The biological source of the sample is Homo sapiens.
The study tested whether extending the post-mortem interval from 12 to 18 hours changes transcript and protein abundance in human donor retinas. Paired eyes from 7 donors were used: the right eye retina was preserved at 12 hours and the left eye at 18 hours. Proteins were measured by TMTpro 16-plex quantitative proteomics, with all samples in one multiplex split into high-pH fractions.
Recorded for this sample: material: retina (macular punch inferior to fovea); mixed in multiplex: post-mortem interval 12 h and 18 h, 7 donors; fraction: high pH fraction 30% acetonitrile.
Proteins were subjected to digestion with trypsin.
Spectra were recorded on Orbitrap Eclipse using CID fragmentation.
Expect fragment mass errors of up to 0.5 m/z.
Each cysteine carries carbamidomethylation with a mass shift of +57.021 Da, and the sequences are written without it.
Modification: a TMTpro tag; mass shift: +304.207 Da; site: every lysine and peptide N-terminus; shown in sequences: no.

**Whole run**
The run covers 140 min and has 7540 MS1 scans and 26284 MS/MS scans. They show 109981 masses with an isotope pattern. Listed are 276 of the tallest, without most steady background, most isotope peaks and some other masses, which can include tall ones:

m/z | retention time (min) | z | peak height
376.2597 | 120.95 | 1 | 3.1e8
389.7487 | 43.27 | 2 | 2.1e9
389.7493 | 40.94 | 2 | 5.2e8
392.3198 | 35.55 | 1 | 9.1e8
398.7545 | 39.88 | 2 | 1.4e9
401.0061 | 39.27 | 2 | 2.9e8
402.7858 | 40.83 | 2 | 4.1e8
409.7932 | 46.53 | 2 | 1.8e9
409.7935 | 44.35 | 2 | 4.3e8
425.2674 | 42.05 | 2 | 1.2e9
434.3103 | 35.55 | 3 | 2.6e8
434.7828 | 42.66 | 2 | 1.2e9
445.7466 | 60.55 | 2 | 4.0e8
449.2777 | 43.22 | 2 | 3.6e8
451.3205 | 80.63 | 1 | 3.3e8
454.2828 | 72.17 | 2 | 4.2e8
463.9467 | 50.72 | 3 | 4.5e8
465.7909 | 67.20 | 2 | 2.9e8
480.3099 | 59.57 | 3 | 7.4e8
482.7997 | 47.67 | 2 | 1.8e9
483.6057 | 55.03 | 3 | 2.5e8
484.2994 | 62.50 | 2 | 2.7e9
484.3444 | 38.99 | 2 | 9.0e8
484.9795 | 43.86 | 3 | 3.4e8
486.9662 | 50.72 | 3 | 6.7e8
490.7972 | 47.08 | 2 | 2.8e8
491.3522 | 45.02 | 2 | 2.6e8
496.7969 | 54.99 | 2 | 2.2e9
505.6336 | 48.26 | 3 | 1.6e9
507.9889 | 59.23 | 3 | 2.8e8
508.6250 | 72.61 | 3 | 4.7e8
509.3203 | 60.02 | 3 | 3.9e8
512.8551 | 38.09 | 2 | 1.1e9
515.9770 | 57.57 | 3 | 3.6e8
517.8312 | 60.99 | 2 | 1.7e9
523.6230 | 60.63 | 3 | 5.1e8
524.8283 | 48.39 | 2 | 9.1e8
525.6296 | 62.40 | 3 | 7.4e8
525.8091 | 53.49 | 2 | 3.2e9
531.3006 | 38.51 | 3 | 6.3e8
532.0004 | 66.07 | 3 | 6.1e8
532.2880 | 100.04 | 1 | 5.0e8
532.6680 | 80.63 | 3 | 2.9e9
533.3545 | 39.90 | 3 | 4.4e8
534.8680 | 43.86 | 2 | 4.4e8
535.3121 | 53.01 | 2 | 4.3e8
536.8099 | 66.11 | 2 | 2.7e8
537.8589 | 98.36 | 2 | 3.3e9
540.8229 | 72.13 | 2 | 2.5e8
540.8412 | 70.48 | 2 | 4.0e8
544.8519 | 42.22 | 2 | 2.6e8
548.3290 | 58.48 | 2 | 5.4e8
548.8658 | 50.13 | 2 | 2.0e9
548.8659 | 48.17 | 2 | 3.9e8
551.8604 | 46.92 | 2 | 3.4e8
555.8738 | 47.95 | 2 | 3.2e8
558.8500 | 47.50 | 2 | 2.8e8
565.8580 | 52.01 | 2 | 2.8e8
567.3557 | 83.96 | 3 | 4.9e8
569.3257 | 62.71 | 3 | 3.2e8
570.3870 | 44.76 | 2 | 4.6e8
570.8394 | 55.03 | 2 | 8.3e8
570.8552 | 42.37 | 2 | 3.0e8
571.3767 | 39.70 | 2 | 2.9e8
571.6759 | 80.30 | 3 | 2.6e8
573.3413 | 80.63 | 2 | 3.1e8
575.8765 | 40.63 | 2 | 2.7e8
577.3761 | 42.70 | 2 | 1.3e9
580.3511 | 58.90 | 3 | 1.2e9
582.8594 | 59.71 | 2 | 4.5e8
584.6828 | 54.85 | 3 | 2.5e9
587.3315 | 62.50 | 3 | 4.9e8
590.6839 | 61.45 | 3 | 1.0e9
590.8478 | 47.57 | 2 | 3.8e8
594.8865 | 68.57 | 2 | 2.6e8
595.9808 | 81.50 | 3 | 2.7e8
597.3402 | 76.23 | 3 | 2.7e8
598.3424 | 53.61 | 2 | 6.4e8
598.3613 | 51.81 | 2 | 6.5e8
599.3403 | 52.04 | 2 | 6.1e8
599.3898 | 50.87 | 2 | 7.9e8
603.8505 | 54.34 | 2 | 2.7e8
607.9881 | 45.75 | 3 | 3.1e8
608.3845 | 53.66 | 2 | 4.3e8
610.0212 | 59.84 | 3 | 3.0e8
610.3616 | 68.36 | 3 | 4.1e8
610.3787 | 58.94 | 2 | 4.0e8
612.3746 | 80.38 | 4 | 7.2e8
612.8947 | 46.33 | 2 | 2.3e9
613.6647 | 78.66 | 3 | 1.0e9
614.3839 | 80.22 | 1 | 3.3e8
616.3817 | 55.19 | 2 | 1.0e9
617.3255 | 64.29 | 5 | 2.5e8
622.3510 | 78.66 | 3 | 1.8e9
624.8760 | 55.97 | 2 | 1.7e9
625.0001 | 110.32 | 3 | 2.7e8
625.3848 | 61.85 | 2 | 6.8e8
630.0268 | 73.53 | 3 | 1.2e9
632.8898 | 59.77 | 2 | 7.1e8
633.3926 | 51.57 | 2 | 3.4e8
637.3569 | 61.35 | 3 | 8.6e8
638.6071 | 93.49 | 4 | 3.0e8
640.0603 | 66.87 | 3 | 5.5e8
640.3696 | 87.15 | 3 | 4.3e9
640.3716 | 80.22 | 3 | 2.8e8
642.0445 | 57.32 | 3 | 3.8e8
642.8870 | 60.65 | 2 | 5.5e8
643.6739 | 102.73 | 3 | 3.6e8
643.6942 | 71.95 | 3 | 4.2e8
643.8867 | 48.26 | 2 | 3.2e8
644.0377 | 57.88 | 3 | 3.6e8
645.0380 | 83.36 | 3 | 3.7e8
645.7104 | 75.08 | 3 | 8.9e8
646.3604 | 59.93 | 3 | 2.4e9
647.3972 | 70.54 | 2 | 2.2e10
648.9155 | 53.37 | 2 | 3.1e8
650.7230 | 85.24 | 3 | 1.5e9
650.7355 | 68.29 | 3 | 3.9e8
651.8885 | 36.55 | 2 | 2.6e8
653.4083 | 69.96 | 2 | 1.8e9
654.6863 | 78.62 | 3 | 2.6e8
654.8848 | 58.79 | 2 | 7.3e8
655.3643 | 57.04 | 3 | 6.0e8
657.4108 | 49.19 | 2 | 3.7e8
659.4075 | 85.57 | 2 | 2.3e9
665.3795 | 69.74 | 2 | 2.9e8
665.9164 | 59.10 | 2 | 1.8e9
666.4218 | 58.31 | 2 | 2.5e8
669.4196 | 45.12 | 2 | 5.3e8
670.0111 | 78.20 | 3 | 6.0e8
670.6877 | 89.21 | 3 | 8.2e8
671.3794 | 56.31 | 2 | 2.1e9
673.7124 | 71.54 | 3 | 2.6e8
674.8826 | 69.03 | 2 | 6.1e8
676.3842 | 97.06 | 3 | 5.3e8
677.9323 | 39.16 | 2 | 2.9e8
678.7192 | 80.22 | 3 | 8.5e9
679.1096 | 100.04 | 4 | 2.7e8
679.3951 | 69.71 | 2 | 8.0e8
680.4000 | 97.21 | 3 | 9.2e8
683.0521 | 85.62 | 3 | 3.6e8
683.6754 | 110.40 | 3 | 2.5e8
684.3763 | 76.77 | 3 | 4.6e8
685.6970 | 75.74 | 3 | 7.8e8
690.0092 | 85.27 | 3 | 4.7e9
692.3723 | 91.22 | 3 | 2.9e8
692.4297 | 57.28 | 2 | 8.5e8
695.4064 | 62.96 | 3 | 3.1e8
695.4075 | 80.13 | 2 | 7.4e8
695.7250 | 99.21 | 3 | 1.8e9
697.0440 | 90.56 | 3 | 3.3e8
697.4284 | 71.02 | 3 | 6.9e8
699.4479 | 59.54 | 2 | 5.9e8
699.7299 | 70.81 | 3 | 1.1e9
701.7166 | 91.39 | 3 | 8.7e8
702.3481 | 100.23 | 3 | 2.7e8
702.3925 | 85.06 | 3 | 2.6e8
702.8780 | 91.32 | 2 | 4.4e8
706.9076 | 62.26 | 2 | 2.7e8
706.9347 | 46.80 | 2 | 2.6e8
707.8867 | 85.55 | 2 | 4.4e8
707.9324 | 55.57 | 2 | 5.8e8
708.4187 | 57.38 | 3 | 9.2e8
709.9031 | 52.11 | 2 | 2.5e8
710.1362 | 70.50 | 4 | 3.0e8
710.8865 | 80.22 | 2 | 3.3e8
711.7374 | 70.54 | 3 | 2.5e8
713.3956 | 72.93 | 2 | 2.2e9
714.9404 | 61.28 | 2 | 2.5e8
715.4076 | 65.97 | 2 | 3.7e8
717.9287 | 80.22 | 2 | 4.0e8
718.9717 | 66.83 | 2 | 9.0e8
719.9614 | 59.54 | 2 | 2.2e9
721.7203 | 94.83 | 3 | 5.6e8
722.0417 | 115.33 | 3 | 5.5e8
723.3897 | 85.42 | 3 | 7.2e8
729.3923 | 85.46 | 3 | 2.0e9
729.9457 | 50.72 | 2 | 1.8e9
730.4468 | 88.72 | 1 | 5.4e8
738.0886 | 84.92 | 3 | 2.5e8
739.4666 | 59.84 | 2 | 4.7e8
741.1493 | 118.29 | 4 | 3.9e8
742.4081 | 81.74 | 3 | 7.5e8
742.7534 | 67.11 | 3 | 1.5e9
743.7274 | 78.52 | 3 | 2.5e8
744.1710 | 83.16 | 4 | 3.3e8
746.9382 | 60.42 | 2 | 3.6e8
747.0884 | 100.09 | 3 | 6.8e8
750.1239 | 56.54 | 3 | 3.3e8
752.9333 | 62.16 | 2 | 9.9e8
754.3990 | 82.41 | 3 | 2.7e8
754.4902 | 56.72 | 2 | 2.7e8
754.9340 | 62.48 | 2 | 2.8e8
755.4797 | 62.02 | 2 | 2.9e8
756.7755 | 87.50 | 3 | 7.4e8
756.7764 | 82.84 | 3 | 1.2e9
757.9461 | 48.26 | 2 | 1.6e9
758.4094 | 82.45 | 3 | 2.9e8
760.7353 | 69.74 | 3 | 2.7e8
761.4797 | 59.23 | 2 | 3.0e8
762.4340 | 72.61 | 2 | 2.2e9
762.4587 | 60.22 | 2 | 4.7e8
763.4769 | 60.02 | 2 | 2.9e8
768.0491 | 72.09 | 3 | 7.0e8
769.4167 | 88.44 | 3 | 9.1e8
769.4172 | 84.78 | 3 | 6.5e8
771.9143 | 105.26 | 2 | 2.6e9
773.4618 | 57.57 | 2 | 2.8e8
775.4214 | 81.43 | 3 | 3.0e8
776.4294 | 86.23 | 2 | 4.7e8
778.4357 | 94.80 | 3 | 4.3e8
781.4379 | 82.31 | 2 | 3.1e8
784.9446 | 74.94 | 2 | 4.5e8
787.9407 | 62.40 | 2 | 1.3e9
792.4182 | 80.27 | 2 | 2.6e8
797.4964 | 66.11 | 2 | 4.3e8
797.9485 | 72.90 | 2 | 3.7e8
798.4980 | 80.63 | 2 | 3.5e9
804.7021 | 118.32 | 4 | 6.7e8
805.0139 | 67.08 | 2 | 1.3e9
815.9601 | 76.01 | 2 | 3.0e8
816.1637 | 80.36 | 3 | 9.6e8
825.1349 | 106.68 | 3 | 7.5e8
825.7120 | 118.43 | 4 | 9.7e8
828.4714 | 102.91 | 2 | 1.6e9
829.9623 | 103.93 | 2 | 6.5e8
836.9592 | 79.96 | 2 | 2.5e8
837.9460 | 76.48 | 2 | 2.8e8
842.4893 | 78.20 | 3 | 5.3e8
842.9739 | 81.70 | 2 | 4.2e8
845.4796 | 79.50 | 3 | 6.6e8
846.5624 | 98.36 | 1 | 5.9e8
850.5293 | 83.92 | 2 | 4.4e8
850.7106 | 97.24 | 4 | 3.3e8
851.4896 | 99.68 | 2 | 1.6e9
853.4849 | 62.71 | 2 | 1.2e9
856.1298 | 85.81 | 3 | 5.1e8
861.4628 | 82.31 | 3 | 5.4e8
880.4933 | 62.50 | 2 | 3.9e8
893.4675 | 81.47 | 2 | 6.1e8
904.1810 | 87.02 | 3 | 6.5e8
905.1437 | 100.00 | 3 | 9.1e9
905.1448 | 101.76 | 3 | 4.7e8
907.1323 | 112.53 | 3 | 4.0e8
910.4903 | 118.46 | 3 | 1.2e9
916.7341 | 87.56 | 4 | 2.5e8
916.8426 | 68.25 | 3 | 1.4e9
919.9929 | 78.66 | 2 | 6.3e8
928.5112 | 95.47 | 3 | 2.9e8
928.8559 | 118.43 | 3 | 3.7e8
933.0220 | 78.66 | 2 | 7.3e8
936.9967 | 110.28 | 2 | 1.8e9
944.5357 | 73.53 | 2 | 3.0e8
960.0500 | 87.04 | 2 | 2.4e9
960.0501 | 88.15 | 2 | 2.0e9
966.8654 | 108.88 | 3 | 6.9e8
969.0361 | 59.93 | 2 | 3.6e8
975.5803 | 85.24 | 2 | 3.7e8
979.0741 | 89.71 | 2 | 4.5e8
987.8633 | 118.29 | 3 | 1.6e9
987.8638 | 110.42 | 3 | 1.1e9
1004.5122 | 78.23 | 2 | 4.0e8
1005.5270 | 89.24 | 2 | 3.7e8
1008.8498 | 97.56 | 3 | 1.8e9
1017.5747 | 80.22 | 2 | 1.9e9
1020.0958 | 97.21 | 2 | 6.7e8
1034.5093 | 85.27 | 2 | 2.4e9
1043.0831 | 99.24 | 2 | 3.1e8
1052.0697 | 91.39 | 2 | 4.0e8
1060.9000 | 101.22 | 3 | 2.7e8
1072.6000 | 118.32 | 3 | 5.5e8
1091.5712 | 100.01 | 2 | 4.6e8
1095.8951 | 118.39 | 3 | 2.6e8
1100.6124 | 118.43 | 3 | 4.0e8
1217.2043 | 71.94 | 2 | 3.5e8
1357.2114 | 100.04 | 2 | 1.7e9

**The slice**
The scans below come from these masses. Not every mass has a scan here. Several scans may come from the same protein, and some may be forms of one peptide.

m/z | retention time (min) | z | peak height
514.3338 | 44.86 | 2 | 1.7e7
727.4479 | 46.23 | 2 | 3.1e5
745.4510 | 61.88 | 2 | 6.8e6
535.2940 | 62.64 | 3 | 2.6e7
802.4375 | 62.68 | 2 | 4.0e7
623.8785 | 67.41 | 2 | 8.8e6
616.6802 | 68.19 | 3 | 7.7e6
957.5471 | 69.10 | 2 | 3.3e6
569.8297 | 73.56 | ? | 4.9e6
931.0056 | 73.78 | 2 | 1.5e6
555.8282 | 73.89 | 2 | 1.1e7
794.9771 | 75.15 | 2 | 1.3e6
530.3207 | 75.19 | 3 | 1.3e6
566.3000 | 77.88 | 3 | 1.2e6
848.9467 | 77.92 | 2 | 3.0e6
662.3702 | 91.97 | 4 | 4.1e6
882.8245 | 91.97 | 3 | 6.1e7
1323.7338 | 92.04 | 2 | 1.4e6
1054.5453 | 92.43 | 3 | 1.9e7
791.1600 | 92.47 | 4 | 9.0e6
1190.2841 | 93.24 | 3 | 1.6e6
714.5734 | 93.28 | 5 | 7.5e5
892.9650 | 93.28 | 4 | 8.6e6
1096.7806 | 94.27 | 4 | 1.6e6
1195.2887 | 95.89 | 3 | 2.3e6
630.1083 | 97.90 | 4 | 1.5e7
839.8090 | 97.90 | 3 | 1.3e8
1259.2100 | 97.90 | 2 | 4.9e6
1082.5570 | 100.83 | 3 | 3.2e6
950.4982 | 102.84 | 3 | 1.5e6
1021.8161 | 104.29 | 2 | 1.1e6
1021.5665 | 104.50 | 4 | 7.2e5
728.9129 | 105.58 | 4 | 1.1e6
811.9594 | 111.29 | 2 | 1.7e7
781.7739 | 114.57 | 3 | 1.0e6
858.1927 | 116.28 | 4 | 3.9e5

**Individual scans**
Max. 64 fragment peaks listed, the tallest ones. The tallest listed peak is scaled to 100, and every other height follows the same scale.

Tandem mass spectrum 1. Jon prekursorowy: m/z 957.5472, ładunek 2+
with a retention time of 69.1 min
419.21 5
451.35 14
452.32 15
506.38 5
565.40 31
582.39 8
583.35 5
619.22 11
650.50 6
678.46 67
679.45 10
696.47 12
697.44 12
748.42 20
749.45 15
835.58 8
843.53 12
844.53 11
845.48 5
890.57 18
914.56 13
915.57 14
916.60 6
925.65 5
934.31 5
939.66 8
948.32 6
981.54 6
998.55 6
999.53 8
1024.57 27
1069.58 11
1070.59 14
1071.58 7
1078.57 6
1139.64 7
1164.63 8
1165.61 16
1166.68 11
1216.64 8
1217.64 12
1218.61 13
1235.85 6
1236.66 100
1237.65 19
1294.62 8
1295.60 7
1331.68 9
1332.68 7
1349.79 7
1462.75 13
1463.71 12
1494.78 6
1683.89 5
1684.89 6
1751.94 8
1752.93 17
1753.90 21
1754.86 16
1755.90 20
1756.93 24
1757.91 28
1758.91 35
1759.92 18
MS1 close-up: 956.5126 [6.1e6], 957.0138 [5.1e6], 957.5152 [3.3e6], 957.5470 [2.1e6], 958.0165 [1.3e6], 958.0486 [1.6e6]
Possible peptides: not identified

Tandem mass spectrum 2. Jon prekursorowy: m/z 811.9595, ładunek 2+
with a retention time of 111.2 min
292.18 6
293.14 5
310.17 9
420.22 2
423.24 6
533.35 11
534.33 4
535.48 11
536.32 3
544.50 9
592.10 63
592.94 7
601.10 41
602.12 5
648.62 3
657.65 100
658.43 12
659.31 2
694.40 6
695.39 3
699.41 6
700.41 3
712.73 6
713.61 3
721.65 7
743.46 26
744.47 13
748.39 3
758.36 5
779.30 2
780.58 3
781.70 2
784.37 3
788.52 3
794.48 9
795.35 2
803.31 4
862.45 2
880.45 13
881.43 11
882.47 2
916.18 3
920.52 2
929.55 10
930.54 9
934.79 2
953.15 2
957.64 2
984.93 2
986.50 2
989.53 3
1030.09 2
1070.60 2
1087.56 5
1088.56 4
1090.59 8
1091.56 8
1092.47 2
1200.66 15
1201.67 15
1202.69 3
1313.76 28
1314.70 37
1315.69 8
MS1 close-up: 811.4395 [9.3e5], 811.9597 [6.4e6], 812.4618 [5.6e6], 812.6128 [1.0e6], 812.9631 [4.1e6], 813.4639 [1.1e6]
Possible peptides: {"DIPIWGTLIQY": 0.99}
Protein: Lysophosphatidylcholine acyltransferase 1 (LPCAT1, Q8NF37)
Fragment annotation:
- y2-H2O, 292.18
- y2, 310.17
- b1, 420.22
- y3, 423.24
- b2, 533.35
- b2+i, 534.33
- y4, 536.32
- y6, 694.40
- y6+i, 695.39
- b4, 743.46
- b4+i, 744.47
- y7-H2O, 862.45
- y7, 880.45
- b5, 929.55
- b6, 986.50
- b7, 1087.56
- b7+i, 1088.56
- y9, 1090.59
- b8, 1200.66
- b9, 1313.76

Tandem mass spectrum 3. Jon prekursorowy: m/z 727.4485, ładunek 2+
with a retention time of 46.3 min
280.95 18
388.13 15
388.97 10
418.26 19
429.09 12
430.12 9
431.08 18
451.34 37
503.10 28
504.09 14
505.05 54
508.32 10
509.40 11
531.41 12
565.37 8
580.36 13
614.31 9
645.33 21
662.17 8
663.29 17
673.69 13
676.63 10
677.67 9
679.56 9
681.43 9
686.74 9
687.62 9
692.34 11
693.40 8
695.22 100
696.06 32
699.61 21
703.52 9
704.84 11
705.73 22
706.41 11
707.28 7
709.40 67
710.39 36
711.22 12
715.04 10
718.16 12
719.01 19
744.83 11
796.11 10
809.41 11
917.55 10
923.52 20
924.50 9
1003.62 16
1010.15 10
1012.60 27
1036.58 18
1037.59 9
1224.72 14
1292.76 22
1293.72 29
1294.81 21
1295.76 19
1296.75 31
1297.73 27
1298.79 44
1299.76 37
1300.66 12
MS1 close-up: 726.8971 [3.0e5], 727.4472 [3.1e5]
Possible peptides: {"LLNQTEK": 0.98}
Protein: Coronin-2A (CORO2A, Q92828)
Fragment annotation:
- b1, 418.26
- y1, 451.34
- b2, 531.41
- y2, 580.36
- b3, 645.33
- y3, 681.43
- y4, 809.41
- y5, 923.52
- y5+i, 924.50
- b6, 1003.62
- y6, 1036.58
- y6+i, 1037.59

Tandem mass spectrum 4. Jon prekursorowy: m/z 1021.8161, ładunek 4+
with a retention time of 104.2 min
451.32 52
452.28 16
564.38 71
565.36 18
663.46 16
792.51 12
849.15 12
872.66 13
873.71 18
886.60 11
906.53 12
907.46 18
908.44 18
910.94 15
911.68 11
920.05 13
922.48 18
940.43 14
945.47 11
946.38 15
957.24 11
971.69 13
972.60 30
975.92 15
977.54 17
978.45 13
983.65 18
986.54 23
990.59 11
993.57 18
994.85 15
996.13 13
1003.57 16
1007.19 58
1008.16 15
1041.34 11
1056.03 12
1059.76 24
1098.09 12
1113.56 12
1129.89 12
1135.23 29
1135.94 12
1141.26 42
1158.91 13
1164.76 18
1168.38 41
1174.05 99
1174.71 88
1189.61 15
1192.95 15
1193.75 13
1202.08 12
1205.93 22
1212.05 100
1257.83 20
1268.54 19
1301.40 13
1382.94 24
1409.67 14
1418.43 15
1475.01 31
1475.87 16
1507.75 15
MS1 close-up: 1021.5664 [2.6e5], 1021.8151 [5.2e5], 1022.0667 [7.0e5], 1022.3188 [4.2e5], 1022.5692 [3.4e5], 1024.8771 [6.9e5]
Possible peptides: {"VYLASLETLDNGKPFQESYALDLDEVIK as its M+1 isotope": 0.95}
Protein: Aldehyde dehydrogenase X, mitochondrial (ALDH1B1, P30837)
Fragment annotation:
- y1, 451.32
- y1+i, 452.28
- y2, 564.38
- y2+i, 565.36
- y3, 663.46
- y4, 792.51
- y5, 907.46
- y6-NH3, 1003.57
- b13²⁺, 1007.19
- b14²⁺, 1056.03
- b17²⁺, 1257.83
- b18²⁺, 1301.40
- b19²⁺, 1382.94
- b10, 1409.67
- b20²⁺, 1418.43
- b21²⁺, 1475.01

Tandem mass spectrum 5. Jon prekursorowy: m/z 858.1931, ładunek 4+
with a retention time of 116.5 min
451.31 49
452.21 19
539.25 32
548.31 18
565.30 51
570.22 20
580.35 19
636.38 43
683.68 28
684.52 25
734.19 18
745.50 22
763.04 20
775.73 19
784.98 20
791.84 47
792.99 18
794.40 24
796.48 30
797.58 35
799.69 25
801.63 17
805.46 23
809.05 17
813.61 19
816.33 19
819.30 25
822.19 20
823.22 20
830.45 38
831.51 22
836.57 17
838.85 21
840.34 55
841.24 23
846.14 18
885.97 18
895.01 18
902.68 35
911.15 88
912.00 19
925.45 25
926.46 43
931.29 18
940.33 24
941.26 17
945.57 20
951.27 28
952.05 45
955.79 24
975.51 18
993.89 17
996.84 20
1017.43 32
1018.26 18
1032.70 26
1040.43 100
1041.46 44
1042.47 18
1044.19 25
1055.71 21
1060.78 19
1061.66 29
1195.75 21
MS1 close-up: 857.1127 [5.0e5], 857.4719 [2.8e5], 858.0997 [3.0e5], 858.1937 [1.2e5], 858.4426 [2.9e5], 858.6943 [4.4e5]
Possible peptides: {"NLMDFDPQTDQPDQLFALLESAANK": 0.90}
Protein: Midasin (MDN1, Q9NU22)
Fragment annotation:
- y1, 451.31
- y1+i, 452.21
- y2-NH3, 548.31
- y2, 565.30
- y3, 636.38
- y5, 794.40
- y12²⁺ or b11²⁺, 805.46
- y14²⁺, 911.15
- b5, 925.45
- b14²⁺ or y15²⁺, 975.51
- y16²⁺, 1032.70
- b6, 1040.43
- b6+i, 1041.46
- y19²⁺, 1195.75

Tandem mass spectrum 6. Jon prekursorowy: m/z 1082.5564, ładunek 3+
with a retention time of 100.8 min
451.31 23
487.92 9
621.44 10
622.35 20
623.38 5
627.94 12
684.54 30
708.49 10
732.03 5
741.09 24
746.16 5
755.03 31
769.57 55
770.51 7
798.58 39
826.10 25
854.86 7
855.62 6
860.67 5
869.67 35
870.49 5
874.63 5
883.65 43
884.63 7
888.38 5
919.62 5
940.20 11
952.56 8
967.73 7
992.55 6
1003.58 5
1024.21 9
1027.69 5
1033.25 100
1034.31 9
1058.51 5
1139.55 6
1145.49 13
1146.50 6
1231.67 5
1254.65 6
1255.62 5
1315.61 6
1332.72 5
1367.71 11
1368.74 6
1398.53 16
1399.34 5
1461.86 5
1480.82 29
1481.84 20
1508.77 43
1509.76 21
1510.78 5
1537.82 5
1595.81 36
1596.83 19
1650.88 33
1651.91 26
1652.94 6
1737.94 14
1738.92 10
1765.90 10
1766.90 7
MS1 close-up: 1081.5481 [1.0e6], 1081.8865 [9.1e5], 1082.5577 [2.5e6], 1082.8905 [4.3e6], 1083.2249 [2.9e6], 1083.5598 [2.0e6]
Possible peptides: {"VAM(ox)PSWFDIIGLSPDSQEDESGIK": 0.99}
Protein: Acyl-protein thioesterase 1 (LYPLA1, O75608)
Fragment annotation:
- y1, 451.31
- y3, 621.44
- b3, 622.35
- b3+i, 623.38
- b8²⁺, 627.94
- b9²⁺, 684.54
- y4, 708.49
- b10²⁺, 741.09
- y11²⁺, 755.03
- b11²⁺, 769.57
- y12²⁺, 798.58
- b12²⁺, 826.10
- y13²⁺, 854.86
- b13-H2O²⁺, 860.67
- b13²⁺, 869.67
- y14-H2O²⁺, 874.63
- y14²⁺, 883.65
- y15²⁺, 940.20
- y6, 952.56
- b6, 992.55
- b7, 1139.55
- b8, 1254.65
- b8+i, 1255.62
- b22-H2O²⁺, 1332.72
- b9, 1367.71
- b9+i, 1368.74
- b23²⁺, 1398.53
- b10, 1480.82
- b10+i, 1481.84
- y11, 1508.77
- y11+i, 1509.76
- b11, 1537.82
- y12, 1595.81
- y12+i, 1596.83
- b12, 1650.88
- b12+i, 1651.91
- b13, 1737.94
- b13+i, 1738.92
- y14, 1765.90
- y14+i, 1766.90

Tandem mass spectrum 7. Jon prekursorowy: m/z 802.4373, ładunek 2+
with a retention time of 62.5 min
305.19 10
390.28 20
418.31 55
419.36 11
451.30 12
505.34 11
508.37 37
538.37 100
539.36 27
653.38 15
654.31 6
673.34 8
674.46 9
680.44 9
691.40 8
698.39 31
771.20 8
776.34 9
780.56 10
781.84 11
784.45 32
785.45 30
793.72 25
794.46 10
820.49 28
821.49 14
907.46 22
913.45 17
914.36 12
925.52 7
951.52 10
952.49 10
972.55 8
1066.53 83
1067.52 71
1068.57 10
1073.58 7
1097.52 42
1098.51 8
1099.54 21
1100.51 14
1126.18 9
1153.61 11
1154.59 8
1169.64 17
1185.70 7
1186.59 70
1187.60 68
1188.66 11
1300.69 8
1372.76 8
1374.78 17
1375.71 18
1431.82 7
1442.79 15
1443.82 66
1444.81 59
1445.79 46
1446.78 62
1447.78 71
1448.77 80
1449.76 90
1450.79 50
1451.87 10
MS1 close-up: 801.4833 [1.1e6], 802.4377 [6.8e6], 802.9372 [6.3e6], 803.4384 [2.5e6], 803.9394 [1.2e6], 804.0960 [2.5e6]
Possible peptides: {"ISWEMDSK": 0.99}
Protein: Phytanoyl-CoA hydroxylase-interacting protein-like (PHYHIPL, Q96FC7)
Fragment annotation:
- a1, 390.28
- b1, 418.31
- b1+i, 419.36
- y1, 451.30
- b2, 505.34
- y2, 538.37
- y2+i, 539.36
- y3, 653.38
- y3+i, 654.31
- b3-H2O, 673.34
- b3, 691.40
- y4, 784.45
- precursor-H2O²⁺, 793.72
- b4, 820.49
- b4+i, 821.49
- y5, 913.45
- y5+i, 914.36
- b5, 951.52
- b6, 1066.53
- b6+i, 1067.52
- y6, 1099.54
- y6+i, 1100.51
- b7, 1153.61
- b7+i, 1154.59
- y7-NH3, 1169.64
- y7, 1186.59

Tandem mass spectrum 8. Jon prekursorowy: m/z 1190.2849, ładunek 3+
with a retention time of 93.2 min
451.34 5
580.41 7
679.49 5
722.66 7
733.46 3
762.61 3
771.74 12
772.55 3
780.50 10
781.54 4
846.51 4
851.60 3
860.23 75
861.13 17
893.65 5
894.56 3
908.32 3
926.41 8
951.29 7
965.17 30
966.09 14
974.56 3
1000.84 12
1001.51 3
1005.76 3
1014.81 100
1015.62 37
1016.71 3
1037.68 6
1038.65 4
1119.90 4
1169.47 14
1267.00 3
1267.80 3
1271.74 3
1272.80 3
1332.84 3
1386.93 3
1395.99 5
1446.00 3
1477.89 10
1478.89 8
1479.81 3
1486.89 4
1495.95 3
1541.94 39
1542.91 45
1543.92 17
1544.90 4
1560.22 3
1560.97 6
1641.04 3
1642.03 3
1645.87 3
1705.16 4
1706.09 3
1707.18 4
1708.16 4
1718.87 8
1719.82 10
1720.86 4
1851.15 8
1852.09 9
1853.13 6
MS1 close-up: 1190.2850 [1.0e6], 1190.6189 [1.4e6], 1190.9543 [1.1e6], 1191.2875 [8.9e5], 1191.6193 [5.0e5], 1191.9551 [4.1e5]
Possible peptides: {"DISILQCHGDCDPLVPLM(ox)FGSLTVEK": 0.99}
Protein: Acyl-protein thioesterase 1 (LYPLA1, O75608)
Fragment annotation:
- y1, 451.34
- y2, 580.41
- y3, 679.49
- b4, 733.46
- y11²⁺, 771.74
- y4, 780.50
- y4+i, 781.54
- b5, 846.51
- b12²⁺, 860.23
- y5, 893.65
- y5+i, 894.56
- b14²⁺, 965.17
- b15²⁺, 1014.81
- y7, 1037.68
- y7+i, 1038.65
- b8, 1271.74
- b8+i, 1272.80
- b23²⁺, 1446.00
- y11, 1541.94
- y11+i, 1542.91
- y12, 1641.04
- y12+i, 1642.03
- b12, 1718.87
- b12+i, 1719.82
- y14, 1851.15
- y14+i, 1852.09

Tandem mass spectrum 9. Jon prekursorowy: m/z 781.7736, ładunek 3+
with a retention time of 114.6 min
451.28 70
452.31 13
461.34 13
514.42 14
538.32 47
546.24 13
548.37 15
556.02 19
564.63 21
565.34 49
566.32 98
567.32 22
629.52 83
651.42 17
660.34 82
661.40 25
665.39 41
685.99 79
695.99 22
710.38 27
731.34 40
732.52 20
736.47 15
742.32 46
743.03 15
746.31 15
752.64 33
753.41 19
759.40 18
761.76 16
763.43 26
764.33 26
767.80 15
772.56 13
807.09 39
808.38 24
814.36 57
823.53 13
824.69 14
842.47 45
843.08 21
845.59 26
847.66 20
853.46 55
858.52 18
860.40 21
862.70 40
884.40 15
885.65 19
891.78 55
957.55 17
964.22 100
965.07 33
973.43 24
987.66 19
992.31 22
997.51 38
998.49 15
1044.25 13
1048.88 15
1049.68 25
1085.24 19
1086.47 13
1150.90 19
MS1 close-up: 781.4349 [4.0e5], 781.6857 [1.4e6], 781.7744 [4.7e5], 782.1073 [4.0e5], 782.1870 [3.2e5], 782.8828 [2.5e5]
Possible peptides: {"DILIVVGNEIIEAPMAWR": 0.90}
Protein: Glycine amidinotransferase, mitochondrial (GATM, P50440)
Fragment annotation:
- y4-NH3, 546.24
- b9²⁺, 629.52
- y5, 660.34
- y5+i, 661.40
- y11²⁺, 665.39
- b10²⁺, 685.99
- y6, 731.34
- y6+i, 732.52
- b11²⁺, 742.32
- b4, 759.40
- b12²⁺, 807.09
- b13²⁺, 842.47
- b5, 858.52
- y7, 860.40
- b6, 957.55
- y8, 973.43
- b16²⁺, 992.31
- b17²⁺, 1085.24

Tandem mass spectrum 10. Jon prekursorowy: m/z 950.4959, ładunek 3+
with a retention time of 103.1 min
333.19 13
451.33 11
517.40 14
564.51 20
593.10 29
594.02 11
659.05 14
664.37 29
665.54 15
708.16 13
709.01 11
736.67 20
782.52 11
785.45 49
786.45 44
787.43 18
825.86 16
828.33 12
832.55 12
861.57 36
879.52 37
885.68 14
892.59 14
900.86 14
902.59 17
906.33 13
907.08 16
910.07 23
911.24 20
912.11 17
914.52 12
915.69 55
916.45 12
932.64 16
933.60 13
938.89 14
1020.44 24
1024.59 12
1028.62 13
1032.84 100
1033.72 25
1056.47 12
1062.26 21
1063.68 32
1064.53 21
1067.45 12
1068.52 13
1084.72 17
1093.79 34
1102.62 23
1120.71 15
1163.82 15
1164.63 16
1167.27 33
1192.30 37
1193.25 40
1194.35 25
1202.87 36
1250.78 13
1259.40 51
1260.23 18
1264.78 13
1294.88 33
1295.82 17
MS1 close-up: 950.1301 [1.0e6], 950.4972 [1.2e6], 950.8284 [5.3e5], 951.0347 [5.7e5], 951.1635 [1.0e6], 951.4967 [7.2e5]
Possible peptides: {"YLYSASIDLNDGNVQDIFALASR": 0.90}
Protein: Kelch-like protein 41 (KLHL41, O60662)
Fragment annotation:
- y3, 333.19
- y5, 517.40
- y6, 664.37
- y6+i, 665.54
- y8, 892.59
- b5, 902.59
- b14²⁺, 915.69
- y9, 1020.44
- b17-H2O²⁺ or b7-H2O, 1084.72
- b17²⁺, 1093.79
- b7, 1102.62
- b18²⁺, 1167.27
- b19²⁺, 1202.87
- b20²⁺, 1259.40
- b21²⁺, 1294.88

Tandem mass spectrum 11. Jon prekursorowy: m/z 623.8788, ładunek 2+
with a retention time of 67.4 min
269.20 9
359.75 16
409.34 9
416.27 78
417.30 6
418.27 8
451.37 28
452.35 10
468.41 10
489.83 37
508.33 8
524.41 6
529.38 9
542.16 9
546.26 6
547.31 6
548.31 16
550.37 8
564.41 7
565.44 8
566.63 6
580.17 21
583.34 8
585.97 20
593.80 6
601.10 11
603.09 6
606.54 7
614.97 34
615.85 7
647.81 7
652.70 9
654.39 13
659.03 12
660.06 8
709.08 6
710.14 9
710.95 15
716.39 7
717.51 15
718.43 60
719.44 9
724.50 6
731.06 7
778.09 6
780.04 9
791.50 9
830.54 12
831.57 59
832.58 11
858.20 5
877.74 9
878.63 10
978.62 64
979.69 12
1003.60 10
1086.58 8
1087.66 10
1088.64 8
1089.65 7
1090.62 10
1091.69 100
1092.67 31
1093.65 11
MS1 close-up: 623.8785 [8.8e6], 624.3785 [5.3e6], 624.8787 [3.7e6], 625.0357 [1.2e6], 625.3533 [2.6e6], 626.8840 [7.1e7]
Possible peptides: {"ATAAVIFLH": 0.98}
Protein: Acyl-protein thioesterase 1 (LYPLA1, O75608)
Fragment annotation:
- y2, 269.20
- y3, 416.27
- y3+i, 417.30
- y4, 529.38
- b3, 548.31
- precursor-H2O²⁺, 614.97
- b5, 718.43
- b5+i, 719.44
- b6, 831.57
- b6+i, 832.58
- b7, 978.62
- b7+i, 979.69
- b8, 1091.69
- b8+i, 1092.67

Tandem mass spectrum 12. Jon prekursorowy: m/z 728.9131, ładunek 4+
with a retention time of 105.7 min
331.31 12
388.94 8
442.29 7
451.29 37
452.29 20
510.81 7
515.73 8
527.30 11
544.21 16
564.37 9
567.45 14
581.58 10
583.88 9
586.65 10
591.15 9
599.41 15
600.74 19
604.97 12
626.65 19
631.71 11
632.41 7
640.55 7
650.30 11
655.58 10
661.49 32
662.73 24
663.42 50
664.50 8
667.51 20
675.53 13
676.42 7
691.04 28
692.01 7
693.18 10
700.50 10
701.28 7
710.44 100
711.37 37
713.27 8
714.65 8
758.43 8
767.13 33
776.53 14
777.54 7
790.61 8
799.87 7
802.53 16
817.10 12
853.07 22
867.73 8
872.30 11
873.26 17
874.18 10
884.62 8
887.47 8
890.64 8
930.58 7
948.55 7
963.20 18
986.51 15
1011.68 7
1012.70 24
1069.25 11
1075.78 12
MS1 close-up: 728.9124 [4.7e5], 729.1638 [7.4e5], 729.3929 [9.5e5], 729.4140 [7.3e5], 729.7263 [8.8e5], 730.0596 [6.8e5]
Possible peptides: {"PGTAFELLEAQAATGYVIDPIK": 0.90}
Protein: Plectin (PLEC, Q15149)
Fragment annotation:
- y3²⁺, 331.31
- y4²⁺, 388.94
- y1, 451.29
- y2, 564.37
- y8²⁺, 604.97
- y9²⁺, 655.58
- y3, 661.49
- y10²⁺, 691.04
- b12²⁺, 767.13
- y4, 776.53
- y4+i, 777.54
- y12²⁺, 790.61
- b13²⁺, 802.53
- b14²⁺, 853.07
- y14²⁺, 890.64
- b16²⁺, 963.20
- b17²⁺, 1012.70
- b18²⁺, 1069.25

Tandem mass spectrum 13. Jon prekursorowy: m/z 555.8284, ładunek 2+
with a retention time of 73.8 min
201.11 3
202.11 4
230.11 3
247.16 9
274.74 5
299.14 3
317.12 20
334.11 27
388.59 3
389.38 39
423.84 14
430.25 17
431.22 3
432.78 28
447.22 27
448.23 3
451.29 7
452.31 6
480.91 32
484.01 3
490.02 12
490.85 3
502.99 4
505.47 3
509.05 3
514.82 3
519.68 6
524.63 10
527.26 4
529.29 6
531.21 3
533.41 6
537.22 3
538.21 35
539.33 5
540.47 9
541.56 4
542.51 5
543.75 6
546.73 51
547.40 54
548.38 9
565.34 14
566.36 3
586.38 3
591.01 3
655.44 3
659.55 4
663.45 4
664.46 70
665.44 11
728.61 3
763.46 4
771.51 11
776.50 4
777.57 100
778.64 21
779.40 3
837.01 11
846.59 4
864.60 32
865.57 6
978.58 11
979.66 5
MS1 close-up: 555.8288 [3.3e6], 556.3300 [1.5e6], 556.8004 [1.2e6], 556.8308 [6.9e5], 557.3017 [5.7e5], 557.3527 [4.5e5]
Possible peptides: {"FIVLSNN": 0.99}
Protein: Neural cell adhesion molecule 1 (NCAM1, P13591)
Fragment annotation:
- y2-NH3, 230.11
- y2, 247.16
- y3-NH3, 317.12
- y3, 334.11
- y4-NH3, 430.25
- y4-NH3+i, 431.22
- y4, 447.22
- y4+i, 448.23
- b1, 452.31
- y5-NH3, 529.29
- precursor-H2O²⁺, 546.73
- b2, 565.34
- b2+i, 566.36
- b3, 664.46
- b3+i, 665.44
- b4, 777.57
- b4+i, 778.64
- b5-H2O, 846.59
- b5, 864.60
- b5+i, 865.57
- b6, 978.58
- b6+i, 979.66

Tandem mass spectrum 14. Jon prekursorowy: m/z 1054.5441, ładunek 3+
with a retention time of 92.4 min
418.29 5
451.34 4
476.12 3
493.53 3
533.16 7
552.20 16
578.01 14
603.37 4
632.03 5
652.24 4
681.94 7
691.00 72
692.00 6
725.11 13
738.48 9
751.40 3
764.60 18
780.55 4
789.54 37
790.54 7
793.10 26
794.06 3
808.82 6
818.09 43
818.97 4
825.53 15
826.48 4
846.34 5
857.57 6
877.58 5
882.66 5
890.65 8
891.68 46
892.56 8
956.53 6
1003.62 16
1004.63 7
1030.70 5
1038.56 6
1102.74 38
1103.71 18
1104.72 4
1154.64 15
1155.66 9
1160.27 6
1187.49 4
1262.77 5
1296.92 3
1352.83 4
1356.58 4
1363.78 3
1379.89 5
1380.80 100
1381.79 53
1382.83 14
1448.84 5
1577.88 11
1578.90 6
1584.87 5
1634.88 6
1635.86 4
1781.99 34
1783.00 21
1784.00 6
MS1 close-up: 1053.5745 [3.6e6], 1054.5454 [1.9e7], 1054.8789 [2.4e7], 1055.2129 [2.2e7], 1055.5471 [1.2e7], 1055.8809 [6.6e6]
Possible peptides: {"LGQSVTLVCDAEGFPEPTMSWTK": 0.99}
Protein: Neural cell adhesion molecule 1 (NCAM1, P13591)
Fragment annotation:
- b1, 418.29
- y1, 451.34
- y7²⁺, 578.01
- b3, 603.37
- y9²⁺, 691.00
- b11²⁺, 725.11
- y3, 738.48
- y10²⁺, 764.60
- b12-H2O²⁺, 780.55
- b5 or b12²⁺, 789.54
- y11²⁺, 793.10
- b13²⁺, 818.09
- y4, 825.53
- y4+i, 826.48
- y12²⁺, 857.57
- b14-H2O²⁺, 882.66
- b6, 890.65
- b14²⁺, 891.68
- y5, 956.53
- b7, 1003.62
- y15²⁺, 1030.70
- b8, 1102.74
- y7, 1154.64
- y7+i, 1155.66
- b19-H2O²⁺, 1160.27
- b9, 1262.77
- y9, 1380.80
- y9+i, 1381.79
- b11, 1448.84
- b12, 1577.88
- b12+i, 1578.90
- y11, 1584.87
- b13, 1634.88
- b13+i, 1635.86
- b14, 1781.99
- b14+i, 1783.00

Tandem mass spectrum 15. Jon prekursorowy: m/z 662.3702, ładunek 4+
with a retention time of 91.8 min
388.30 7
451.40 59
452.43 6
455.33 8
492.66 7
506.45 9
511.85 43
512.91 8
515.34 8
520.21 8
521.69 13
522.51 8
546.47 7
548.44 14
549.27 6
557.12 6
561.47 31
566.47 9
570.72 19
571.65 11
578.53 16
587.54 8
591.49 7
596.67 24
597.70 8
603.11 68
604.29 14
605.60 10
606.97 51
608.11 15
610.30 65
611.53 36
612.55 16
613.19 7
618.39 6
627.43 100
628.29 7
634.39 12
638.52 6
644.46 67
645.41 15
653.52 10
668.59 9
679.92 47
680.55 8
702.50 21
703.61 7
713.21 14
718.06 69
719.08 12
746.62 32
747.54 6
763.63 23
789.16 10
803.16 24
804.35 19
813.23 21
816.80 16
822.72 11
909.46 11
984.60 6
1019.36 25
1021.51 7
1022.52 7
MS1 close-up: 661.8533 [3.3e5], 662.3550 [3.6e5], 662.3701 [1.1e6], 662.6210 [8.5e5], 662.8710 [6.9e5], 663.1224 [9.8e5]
Possible peptides: {"EASMEGIVTIVGLKPETTY": 0.99}
Protein: Neural cell adhesion molecule 1 (NCAM1, P13591)
Fragment annotation:
- y7²⁺, 578.53
- b9-H2O²⁺, 603.11
- y8²⁺, 606.97
- y5, 610.30
- b10²⁺, 668.59
- y10²⁺, 713.21
- b11²⁺, 718.06
- b12²⁺, 746.62
- y11²⁺, 763.63
- b13²⁺, 803.16
- y12²⁺, 813.23
- b6, 909.46
- b14²⁺ or y16-H2O²⁺, 1019.36

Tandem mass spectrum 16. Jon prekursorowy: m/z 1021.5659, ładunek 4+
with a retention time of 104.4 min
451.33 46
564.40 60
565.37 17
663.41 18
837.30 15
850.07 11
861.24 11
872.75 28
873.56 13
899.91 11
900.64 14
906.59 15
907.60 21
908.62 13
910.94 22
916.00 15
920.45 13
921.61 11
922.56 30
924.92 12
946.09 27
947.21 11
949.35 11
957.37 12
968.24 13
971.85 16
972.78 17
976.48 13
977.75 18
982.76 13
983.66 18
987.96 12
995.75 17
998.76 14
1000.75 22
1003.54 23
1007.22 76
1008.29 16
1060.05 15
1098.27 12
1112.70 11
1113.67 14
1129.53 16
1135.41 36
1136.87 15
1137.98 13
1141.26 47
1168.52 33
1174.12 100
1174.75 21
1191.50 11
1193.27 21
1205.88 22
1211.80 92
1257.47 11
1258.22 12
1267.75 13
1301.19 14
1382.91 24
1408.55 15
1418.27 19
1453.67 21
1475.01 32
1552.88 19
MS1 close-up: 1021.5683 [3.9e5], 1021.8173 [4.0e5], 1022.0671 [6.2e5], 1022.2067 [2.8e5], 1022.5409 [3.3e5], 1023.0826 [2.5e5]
Possible peptides: {"VYLASLETLDNGKPFQESYALDLDEVIK": 0.99}
Protein: Aldehyde dehydrogenase X, mitochondrial (ALDH1B1, P30837)
Fragment annotation:
- y1, 451.33
- y2, 564.40
- y2+i, 565.37
- y3, 663.41
- y12²⁺, 850.07
- y5, 907.60
- y5+i, 908.62
- y14²⁺, 987.96
- y6-NH3, 1003.54
- b13²⁺, 1007.22
- b15²⁺ or y25-H2O³⁺, 1129.53
- y7 or y25³⁺, 1135.41
- b16²⁺, 1193.27
- b18²⁺, 1301.19
- b19²⁺, 1382.91
- b20²⁺, 1418.27
- b21²⁺, 1475.01
- y11-NH3 or a12, 1552.88

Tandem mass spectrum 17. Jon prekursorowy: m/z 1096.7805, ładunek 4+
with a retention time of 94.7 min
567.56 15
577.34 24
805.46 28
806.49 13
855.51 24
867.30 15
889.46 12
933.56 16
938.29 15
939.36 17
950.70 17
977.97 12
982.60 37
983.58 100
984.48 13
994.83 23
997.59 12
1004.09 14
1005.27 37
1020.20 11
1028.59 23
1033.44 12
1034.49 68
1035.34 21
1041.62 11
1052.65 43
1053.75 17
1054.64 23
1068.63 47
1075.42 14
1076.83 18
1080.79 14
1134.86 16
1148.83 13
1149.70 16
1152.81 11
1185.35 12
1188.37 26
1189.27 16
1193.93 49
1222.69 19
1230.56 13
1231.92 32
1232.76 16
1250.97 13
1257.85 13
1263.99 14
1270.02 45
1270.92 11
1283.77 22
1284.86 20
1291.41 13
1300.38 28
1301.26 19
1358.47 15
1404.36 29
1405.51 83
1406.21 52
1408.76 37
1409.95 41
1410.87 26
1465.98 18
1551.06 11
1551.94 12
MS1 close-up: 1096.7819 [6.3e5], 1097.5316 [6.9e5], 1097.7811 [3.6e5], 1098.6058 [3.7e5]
Possible peptides: {"AQFMSLWDGLDTDHSCQVIVMGATNRPQDLDSAIMR as its M+1 isotope": 0.50, "AQFMSLWDGLDTDHSCQVIVMGATN(deam)RPQDLDSAIMR": 0.25, "AQFMSLWDGLDTDHSCQVIVMGATNRPQ(deam)DLDSAIMR": 0.05}
Protein: Outer mitochondrial transmembrane helix translocase (ATAD1, Q8NBU5), if the peptide is right
Fragment annotation (top candidate):
- y5, 577.34
- y7, 805.46
- y7+i, 806.49
- y23³⁺, 867.30
- y17²⁺, 938.29
- y25³⁺, 939.36
- b6, 982.60
- y18²⁺, 994.83
- b15²⁺, 1005.27
- y28³⁺, 1034.49
- y30³⁺, 1134.86
- y21²⁺, 1188.37
- b29³⁺, 1193.93
- y22²⁺, 1231.92
- b31³⁺, 1270.02
- b8, 1283.77
- b8+i, 1284.86
- y23²⁺, 1300.38
- y26²⁺, 1465.98
- y28²⁺, 1551.06

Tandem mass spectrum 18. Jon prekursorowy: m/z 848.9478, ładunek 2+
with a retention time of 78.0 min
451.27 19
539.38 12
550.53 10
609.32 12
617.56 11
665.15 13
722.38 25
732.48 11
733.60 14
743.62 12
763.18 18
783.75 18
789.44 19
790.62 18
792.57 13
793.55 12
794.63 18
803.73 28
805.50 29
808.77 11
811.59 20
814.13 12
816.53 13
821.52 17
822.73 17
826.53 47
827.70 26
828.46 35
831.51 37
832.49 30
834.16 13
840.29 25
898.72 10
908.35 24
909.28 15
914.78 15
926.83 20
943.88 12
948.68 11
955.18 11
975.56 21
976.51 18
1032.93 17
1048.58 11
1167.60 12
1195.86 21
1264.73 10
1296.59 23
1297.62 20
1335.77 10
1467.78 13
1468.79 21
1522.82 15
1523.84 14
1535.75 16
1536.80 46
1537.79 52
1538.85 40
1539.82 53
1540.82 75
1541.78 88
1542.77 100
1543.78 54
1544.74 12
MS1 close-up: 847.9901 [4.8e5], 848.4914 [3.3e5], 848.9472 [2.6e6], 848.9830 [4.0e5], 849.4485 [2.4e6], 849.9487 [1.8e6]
Possible peptides: {"GCSLWCVELIR": 0.90}
Protein: Queuosine 5'-phosphate N-glycosylase/hydrolase (QNG1, Q5T6V5)
Fragment annotation:
- b3, 609.32
- b4, 722.38
- y6, 789.44
- b5, 908.35
- b5+i, 909.28
- y7, 975.56
- b7, 1167.60
- b8, 1296.59
- b8+i, 1297.62
- y10, 1335.77
- b10, 1522.82
- b10+i, 1523.84

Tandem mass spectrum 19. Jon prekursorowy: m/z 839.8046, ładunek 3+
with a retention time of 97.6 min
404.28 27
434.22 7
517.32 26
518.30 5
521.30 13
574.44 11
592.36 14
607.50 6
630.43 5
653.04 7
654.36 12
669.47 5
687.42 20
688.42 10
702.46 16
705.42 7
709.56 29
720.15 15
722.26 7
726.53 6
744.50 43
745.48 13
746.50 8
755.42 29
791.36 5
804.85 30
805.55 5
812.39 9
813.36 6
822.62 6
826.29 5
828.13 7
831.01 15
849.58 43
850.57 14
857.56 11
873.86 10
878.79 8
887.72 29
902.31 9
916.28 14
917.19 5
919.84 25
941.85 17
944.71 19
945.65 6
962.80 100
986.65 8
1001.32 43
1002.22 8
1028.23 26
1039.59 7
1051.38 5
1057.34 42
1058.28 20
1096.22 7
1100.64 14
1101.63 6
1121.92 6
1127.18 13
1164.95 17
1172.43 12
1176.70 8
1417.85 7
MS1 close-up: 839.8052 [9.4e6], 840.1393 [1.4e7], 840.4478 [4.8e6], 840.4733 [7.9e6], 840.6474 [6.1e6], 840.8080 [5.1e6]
Possible peptides: {"VGIGAFPTEQINEIGGLLQTR": 0.99}
Protein: Adenylosuccinate synthetase isozyme 1 (ADSS1, Q8N142)
Fragment annotation:
- y3 or b1, 404.28
- y4, 517.32
- y4+i, 518.30
- b3, 574.44
- y11²⁺, 607.50
- y5, 630.43
- b10²⁺, 653.04
- y6-H2O, 669.47
- y6, 687.42
- y6+i, 688.42
- b5, 702.46
- b11²⁺, 709.56
- y7-H2O, 726.53
- y7, 744.50
- y7+i, 745.48
- b13²⁺, 831.01
- b6, 849.58
- b6+i, 850.57
- y8, 857.56
- b14²⁺, 887.72
- b15²⁺, 916.28
- b16²⁺, 944.71
- y9, 986.65
- b17²⁺, 1001.32
- y20²⁺ or b18²⁺, 1057.34
- y10, 1100.64
- y10+i, 1101.63
- b19²⁺, 1121.92
- b20²⁺, 1172.43
- b9, 1176.70
- b11, 1417.85

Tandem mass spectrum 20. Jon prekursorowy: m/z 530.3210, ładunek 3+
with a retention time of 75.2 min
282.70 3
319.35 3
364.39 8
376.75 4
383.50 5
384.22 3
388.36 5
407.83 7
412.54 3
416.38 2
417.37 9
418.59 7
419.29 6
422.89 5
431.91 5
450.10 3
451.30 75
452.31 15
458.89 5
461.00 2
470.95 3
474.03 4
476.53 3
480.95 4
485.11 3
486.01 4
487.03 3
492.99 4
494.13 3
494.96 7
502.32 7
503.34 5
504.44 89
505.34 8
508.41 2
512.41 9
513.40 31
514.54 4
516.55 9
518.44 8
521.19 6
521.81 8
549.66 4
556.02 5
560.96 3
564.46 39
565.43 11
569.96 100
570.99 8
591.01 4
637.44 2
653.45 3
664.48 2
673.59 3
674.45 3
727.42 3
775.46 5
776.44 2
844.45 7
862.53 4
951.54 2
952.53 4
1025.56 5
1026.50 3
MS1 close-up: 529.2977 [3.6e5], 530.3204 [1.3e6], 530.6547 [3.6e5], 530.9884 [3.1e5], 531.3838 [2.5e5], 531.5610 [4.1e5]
Possible peptides: {"DELLSYIK": 0.98}
Protein: CCA tRNA nucleotidyltransferase 1, mitochondrial (TRNT1, Q96Q11)
Fragment annotation:
- y4²⁺, 407.83
- y1, 451.30
- y1+i, 452.31
- b6-H2O²⁺, 504.44
- b6²⁺, 513.40
- y2, 564.46
- y2+i, 565.43
- b7²⁺, 569.96
- y3, 727.42
- b4, 775.46
- b4+i, 776.44
- b5, 862.53
- b6, 1025.56
- b6+i, 1026.50

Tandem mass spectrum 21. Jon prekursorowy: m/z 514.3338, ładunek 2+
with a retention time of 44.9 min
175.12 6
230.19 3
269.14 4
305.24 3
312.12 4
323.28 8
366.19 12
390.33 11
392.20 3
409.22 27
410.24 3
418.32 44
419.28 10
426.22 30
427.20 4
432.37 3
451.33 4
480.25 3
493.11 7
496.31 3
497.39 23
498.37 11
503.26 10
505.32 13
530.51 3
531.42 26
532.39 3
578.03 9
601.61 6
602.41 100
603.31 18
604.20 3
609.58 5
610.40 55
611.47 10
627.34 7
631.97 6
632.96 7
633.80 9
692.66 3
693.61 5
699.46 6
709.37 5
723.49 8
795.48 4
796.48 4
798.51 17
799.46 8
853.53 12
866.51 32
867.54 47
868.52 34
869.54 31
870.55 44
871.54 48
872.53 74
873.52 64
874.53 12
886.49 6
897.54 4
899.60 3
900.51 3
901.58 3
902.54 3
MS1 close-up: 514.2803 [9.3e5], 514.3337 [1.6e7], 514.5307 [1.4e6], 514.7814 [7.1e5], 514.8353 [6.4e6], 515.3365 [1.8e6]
Possible peptides: {"LLAPPGR": 0.99}
Protein: Lysophosphatidylcholine acyltransferase 1 (LPCAT1, Q8NF37) (or a close relative)
Fragment annotation:
- y1, 175.12
- y3-NH3, 312.12
- a1, 390.33
- y4-NH3, 409.22
- y4-NH3+i, 410.24
- b1, 418.32
- b1+i, 419.28
- y4, 426.22
- y4+i, 427.20
- y5-NH3, 480.25
- y5, 497.39
- a2, 503.26
- precursor-H2O²⁺, 505.32
- b2, 531.42
- b2+i, 532.39
- b3, 602.41
- b3+i, 603.31
- y6, 610.40
- y6+i, 611.47
- b4, 699.46
- b6, 853.53

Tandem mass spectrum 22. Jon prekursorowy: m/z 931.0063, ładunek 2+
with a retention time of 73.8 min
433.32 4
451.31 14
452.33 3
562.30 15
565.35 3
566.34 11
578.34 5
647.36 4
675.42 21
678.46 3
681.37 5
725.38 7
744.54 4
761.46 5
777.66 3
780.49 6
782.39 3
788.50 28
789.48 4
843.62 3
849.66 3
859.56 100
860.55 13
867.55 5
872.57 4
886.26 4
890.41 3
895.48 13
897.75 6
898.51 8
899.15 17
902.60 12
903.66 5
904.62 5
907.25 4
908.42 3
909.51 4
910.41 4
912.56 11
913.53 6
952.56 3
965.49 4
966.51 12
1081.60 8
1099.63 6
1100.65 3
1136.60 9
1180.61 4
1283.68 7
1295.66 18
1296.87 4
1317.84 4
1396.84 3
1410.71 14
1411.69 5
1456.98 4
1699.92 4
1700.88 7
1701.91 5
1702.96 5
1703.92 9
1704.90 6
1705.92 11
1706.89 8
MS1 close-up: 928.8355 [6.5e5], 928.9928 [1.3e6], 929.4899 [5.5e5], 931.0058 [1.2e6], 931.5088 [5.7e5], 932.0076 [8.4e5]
Possible peptides: {"CLFGLGEVDDK": 0.99}
Protein: Kelch-like protein 41 (KLHL41, O60662)
Fragment annotation:
- y1-H2O, 433.32
- y1, 451.31
- y1+i, 452.33
- y2, 566.34
- b2, 578.34
- y3, 681.37
- b3, 725.38
- y4, 780.49
- b4, 782.39
- a5, 867.55
- b5, 895.48
- y5, 909.51
- b6, 952.56
- y6, 966.51
- b7, 1081.60
- y8, 1136.60
- b8, 1180.61
- y9, 1283.68
- b9, 1295.66
- y10, 1396.84
- b10, 1410.71
- b10+i, 1411.69

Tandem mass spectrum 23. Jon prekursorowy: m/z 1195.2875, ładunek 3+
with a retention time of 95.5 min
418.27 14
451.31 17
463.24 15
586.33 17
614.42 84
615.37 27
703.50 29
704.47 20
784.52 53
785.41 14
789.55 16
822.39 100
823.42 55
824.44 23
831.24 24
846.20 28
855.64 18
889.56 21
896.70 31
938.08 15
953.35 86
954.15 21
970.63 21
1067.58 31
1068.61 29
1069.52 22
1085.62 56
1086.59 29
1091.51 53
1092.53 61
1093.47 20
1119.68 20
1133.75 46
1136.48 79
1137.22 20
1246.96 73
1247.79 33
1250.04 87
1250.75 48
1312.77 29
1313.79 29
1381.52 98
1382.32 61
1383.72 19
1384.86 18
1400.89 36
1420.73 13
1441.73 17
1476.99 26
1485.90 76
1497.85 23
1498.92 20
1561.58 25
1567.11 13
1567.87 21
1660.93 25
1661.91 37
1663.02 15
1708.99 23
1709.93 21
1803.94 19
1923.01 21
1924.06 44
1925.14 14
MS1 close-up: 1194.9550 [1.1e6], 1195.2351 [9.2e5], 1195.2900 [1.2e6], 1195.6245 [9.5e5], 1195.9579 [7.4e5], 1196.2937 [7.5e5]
Possible peptides: {"ISVVWN(deam)DDSSSTLTIYNANIDDAGIYK": 0.60, "ISVVWNDDSSSTLTIYN(deam)ANIDDAGIYK": 0.20}
The peaks do not settle the modification site.
Protein: Neural cell adhesion molecule 1 (NCAM1, P13591)
Fragment annotation (top candidate):
- b1, 418.27
- y1, 451.31
- b3-H2O, 586.33
- y2, 614.42
- y2+i, 615.37
- b4, 703.50
- y4, 784.52
- y4+i, 785.41
- y12²⁺, 831.24
- y5 or b13²⁺, 855.64
- b5, 889.56
- y14²⁺, 938.08
- y6, 970.63
- y7, 1085.62
- y7+i, 1086.59
- b7, 1119.68
- b18²⁺, 1136.48
- b20²⁺, 1250.04
- y9, 1312.77
- y9+i, 1313.79
- y10, 1383.72
- y10+i, 1384.86
- b23²⁺, 1400.89
- b25-H2O²⁺, 1476.99
- b25²⁺, 1485.90
- y11, 1497.85
- y11+i, 1498.92
- b26²⁺, 1567.11
- y12, 1660.93
- b15, 1924.06
- b15+i, 1925.14

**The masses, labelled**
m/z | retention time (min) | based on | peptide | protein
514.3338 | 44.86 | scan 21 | LLAPPGR | LPCAT1 (or a close relative)
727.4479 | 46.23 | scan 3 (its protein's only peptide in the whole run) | LLNQTEK | CORO2A (rests on one peptide)
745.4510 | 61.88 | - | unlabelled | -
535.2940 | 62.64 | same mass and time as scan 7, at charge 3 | ISWEMDSK | PHYHIPL
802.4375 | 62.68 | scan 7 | ISWEMDSK | PHYHIPL
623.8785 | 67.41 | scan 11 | ATAAVIFLH | LYPLA1
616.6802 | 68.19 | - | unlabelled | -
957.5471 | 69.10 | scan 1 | unlabelled | -
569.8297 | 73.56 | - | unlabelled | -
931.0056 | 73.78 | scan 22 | CLFGLGEVDDK | KLHL41
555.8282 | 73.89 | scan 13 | FIVLSNN | NCAM1
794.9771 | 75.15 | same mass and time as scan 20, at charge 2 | DELLSYIK | TRNT1
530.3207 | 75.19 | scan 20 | DELLSYIK | TRNT1
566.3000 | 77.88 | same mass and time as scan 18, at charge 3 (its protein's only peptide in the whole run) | GCSLWCVELIR | QNG1 (rests on one peptide)
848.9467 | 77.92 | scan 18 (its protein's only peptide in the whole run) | GCSLWCVELIR | QNG1 (rests on one peptide)
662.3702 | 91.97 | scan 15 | EASMEGIVTIVGLKPETTY | NCAM1
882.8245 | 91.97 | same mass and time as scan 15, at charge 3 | EASMEGIVTIVGLKPETTY | NCAM1
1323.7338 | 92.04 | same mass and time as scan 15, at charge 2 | EASMEGIVTIVGLKPETTY | NCAM1
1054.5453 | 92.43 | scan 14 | LGQSVTLVCDAEGFPEPTMSWTK | NCAM1
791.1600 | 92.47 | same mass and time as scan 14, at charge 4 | LGQSVTLVCDAEGFPEPTMSWTK | NCAM1
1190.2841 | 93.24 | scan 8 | DISILQCHGDCDPLVPLM(ox)FGSLTVEK | LYPLA1
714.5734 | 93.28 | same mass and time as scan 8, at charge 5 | DISILQCHGDCDPLVPLM(ox)FGSLTVEK | LYPLA1
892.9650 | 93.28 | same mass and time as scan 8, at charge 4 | DISILQCHGDCDPLVPLM(ox)FGSLTVEK | LYPLA1
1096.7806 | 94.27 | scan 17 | AQFMSLWDGLDTDHSCQVIVMGATNRPQDLDSAIMR as its M+1 isotope (only a guess) | ATAD1, if the peptide is right
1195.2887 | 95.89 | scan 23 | ISVVWN(deam)DDSSSTLTIYNANIDDAGIYK (site uncertain) | NCAM1
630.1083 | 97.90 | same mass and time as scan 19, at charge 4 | VGIGAFPTEQINEIGGLLQTR | ADSS1
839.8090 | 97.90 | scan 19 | VGIGAFPTEQINEIGGLLQTR | ADSS1
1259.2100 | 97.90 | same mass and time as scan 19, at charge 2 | VGIGAFPTEQINEIGGLLQTR | ADSS1
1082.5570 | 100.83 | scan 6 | VAM(ox)PSWFDIIGLSPDSQEDESGIK | LYPLA1
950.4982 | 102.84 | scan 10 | YLYSASIDLNDGNVQDIFALASR | KLHL41
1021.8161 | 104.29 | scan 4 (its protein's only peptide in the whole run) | VYLASLETLDNGKPFQESYALDLDEVIK as its M+1 isotope | ALDH1B1 (rests on one peptide)
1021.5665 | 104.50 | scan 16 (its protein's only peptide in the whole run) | VYLASLETLDNGKPFQESYALDLDEVIK | ALDH1B1 (rests on one peptide)
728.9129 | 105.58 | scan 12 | PGTAFELLEAQAATGYVIDPIK | PLEC
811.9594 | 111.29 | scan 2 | DIPIWGTLIQY | LPCAT1
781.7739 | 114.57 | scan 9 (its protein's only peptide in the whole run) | DILIVVGNEIIEAPMAWR | GATM (rests on one peptide)
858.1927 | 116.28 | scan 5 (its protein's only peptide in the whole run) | NLMDFDPQTDQPDQLFALLESAANK | MDN1 (rests on one peptide)

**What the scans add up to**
- Scans 2 and 21: 2 peptides of Lysophosphatidylcholine acyltransferase 1 (LPCAT1, Q8NF37). These scans cover residues 23-29 and 159-169 of its 534 residues. 1 of the peptides could also come from a close relative.
- Scans 6, 8 and 11: 3 peptides of Acyl-protein thioesterase 1 (LYPLA1, O75608). These scans cover residues 20-28, 67-90 and 163-188 of its 230 residues.
- Scans 10 and 22: 2 peptides of Kelch-like protein 41 (KLHL41, O60662). These scans cover residues 90-112 and 389-399 of its 606 residues.
- Scans 13, 14, 15 and 23: 4 peptides of Neural cell adhesion molecule 1 (NCAM1, P13591). These scans cover residues 69-95, 166-172, 227-249 and 564-582 of its 858 residues.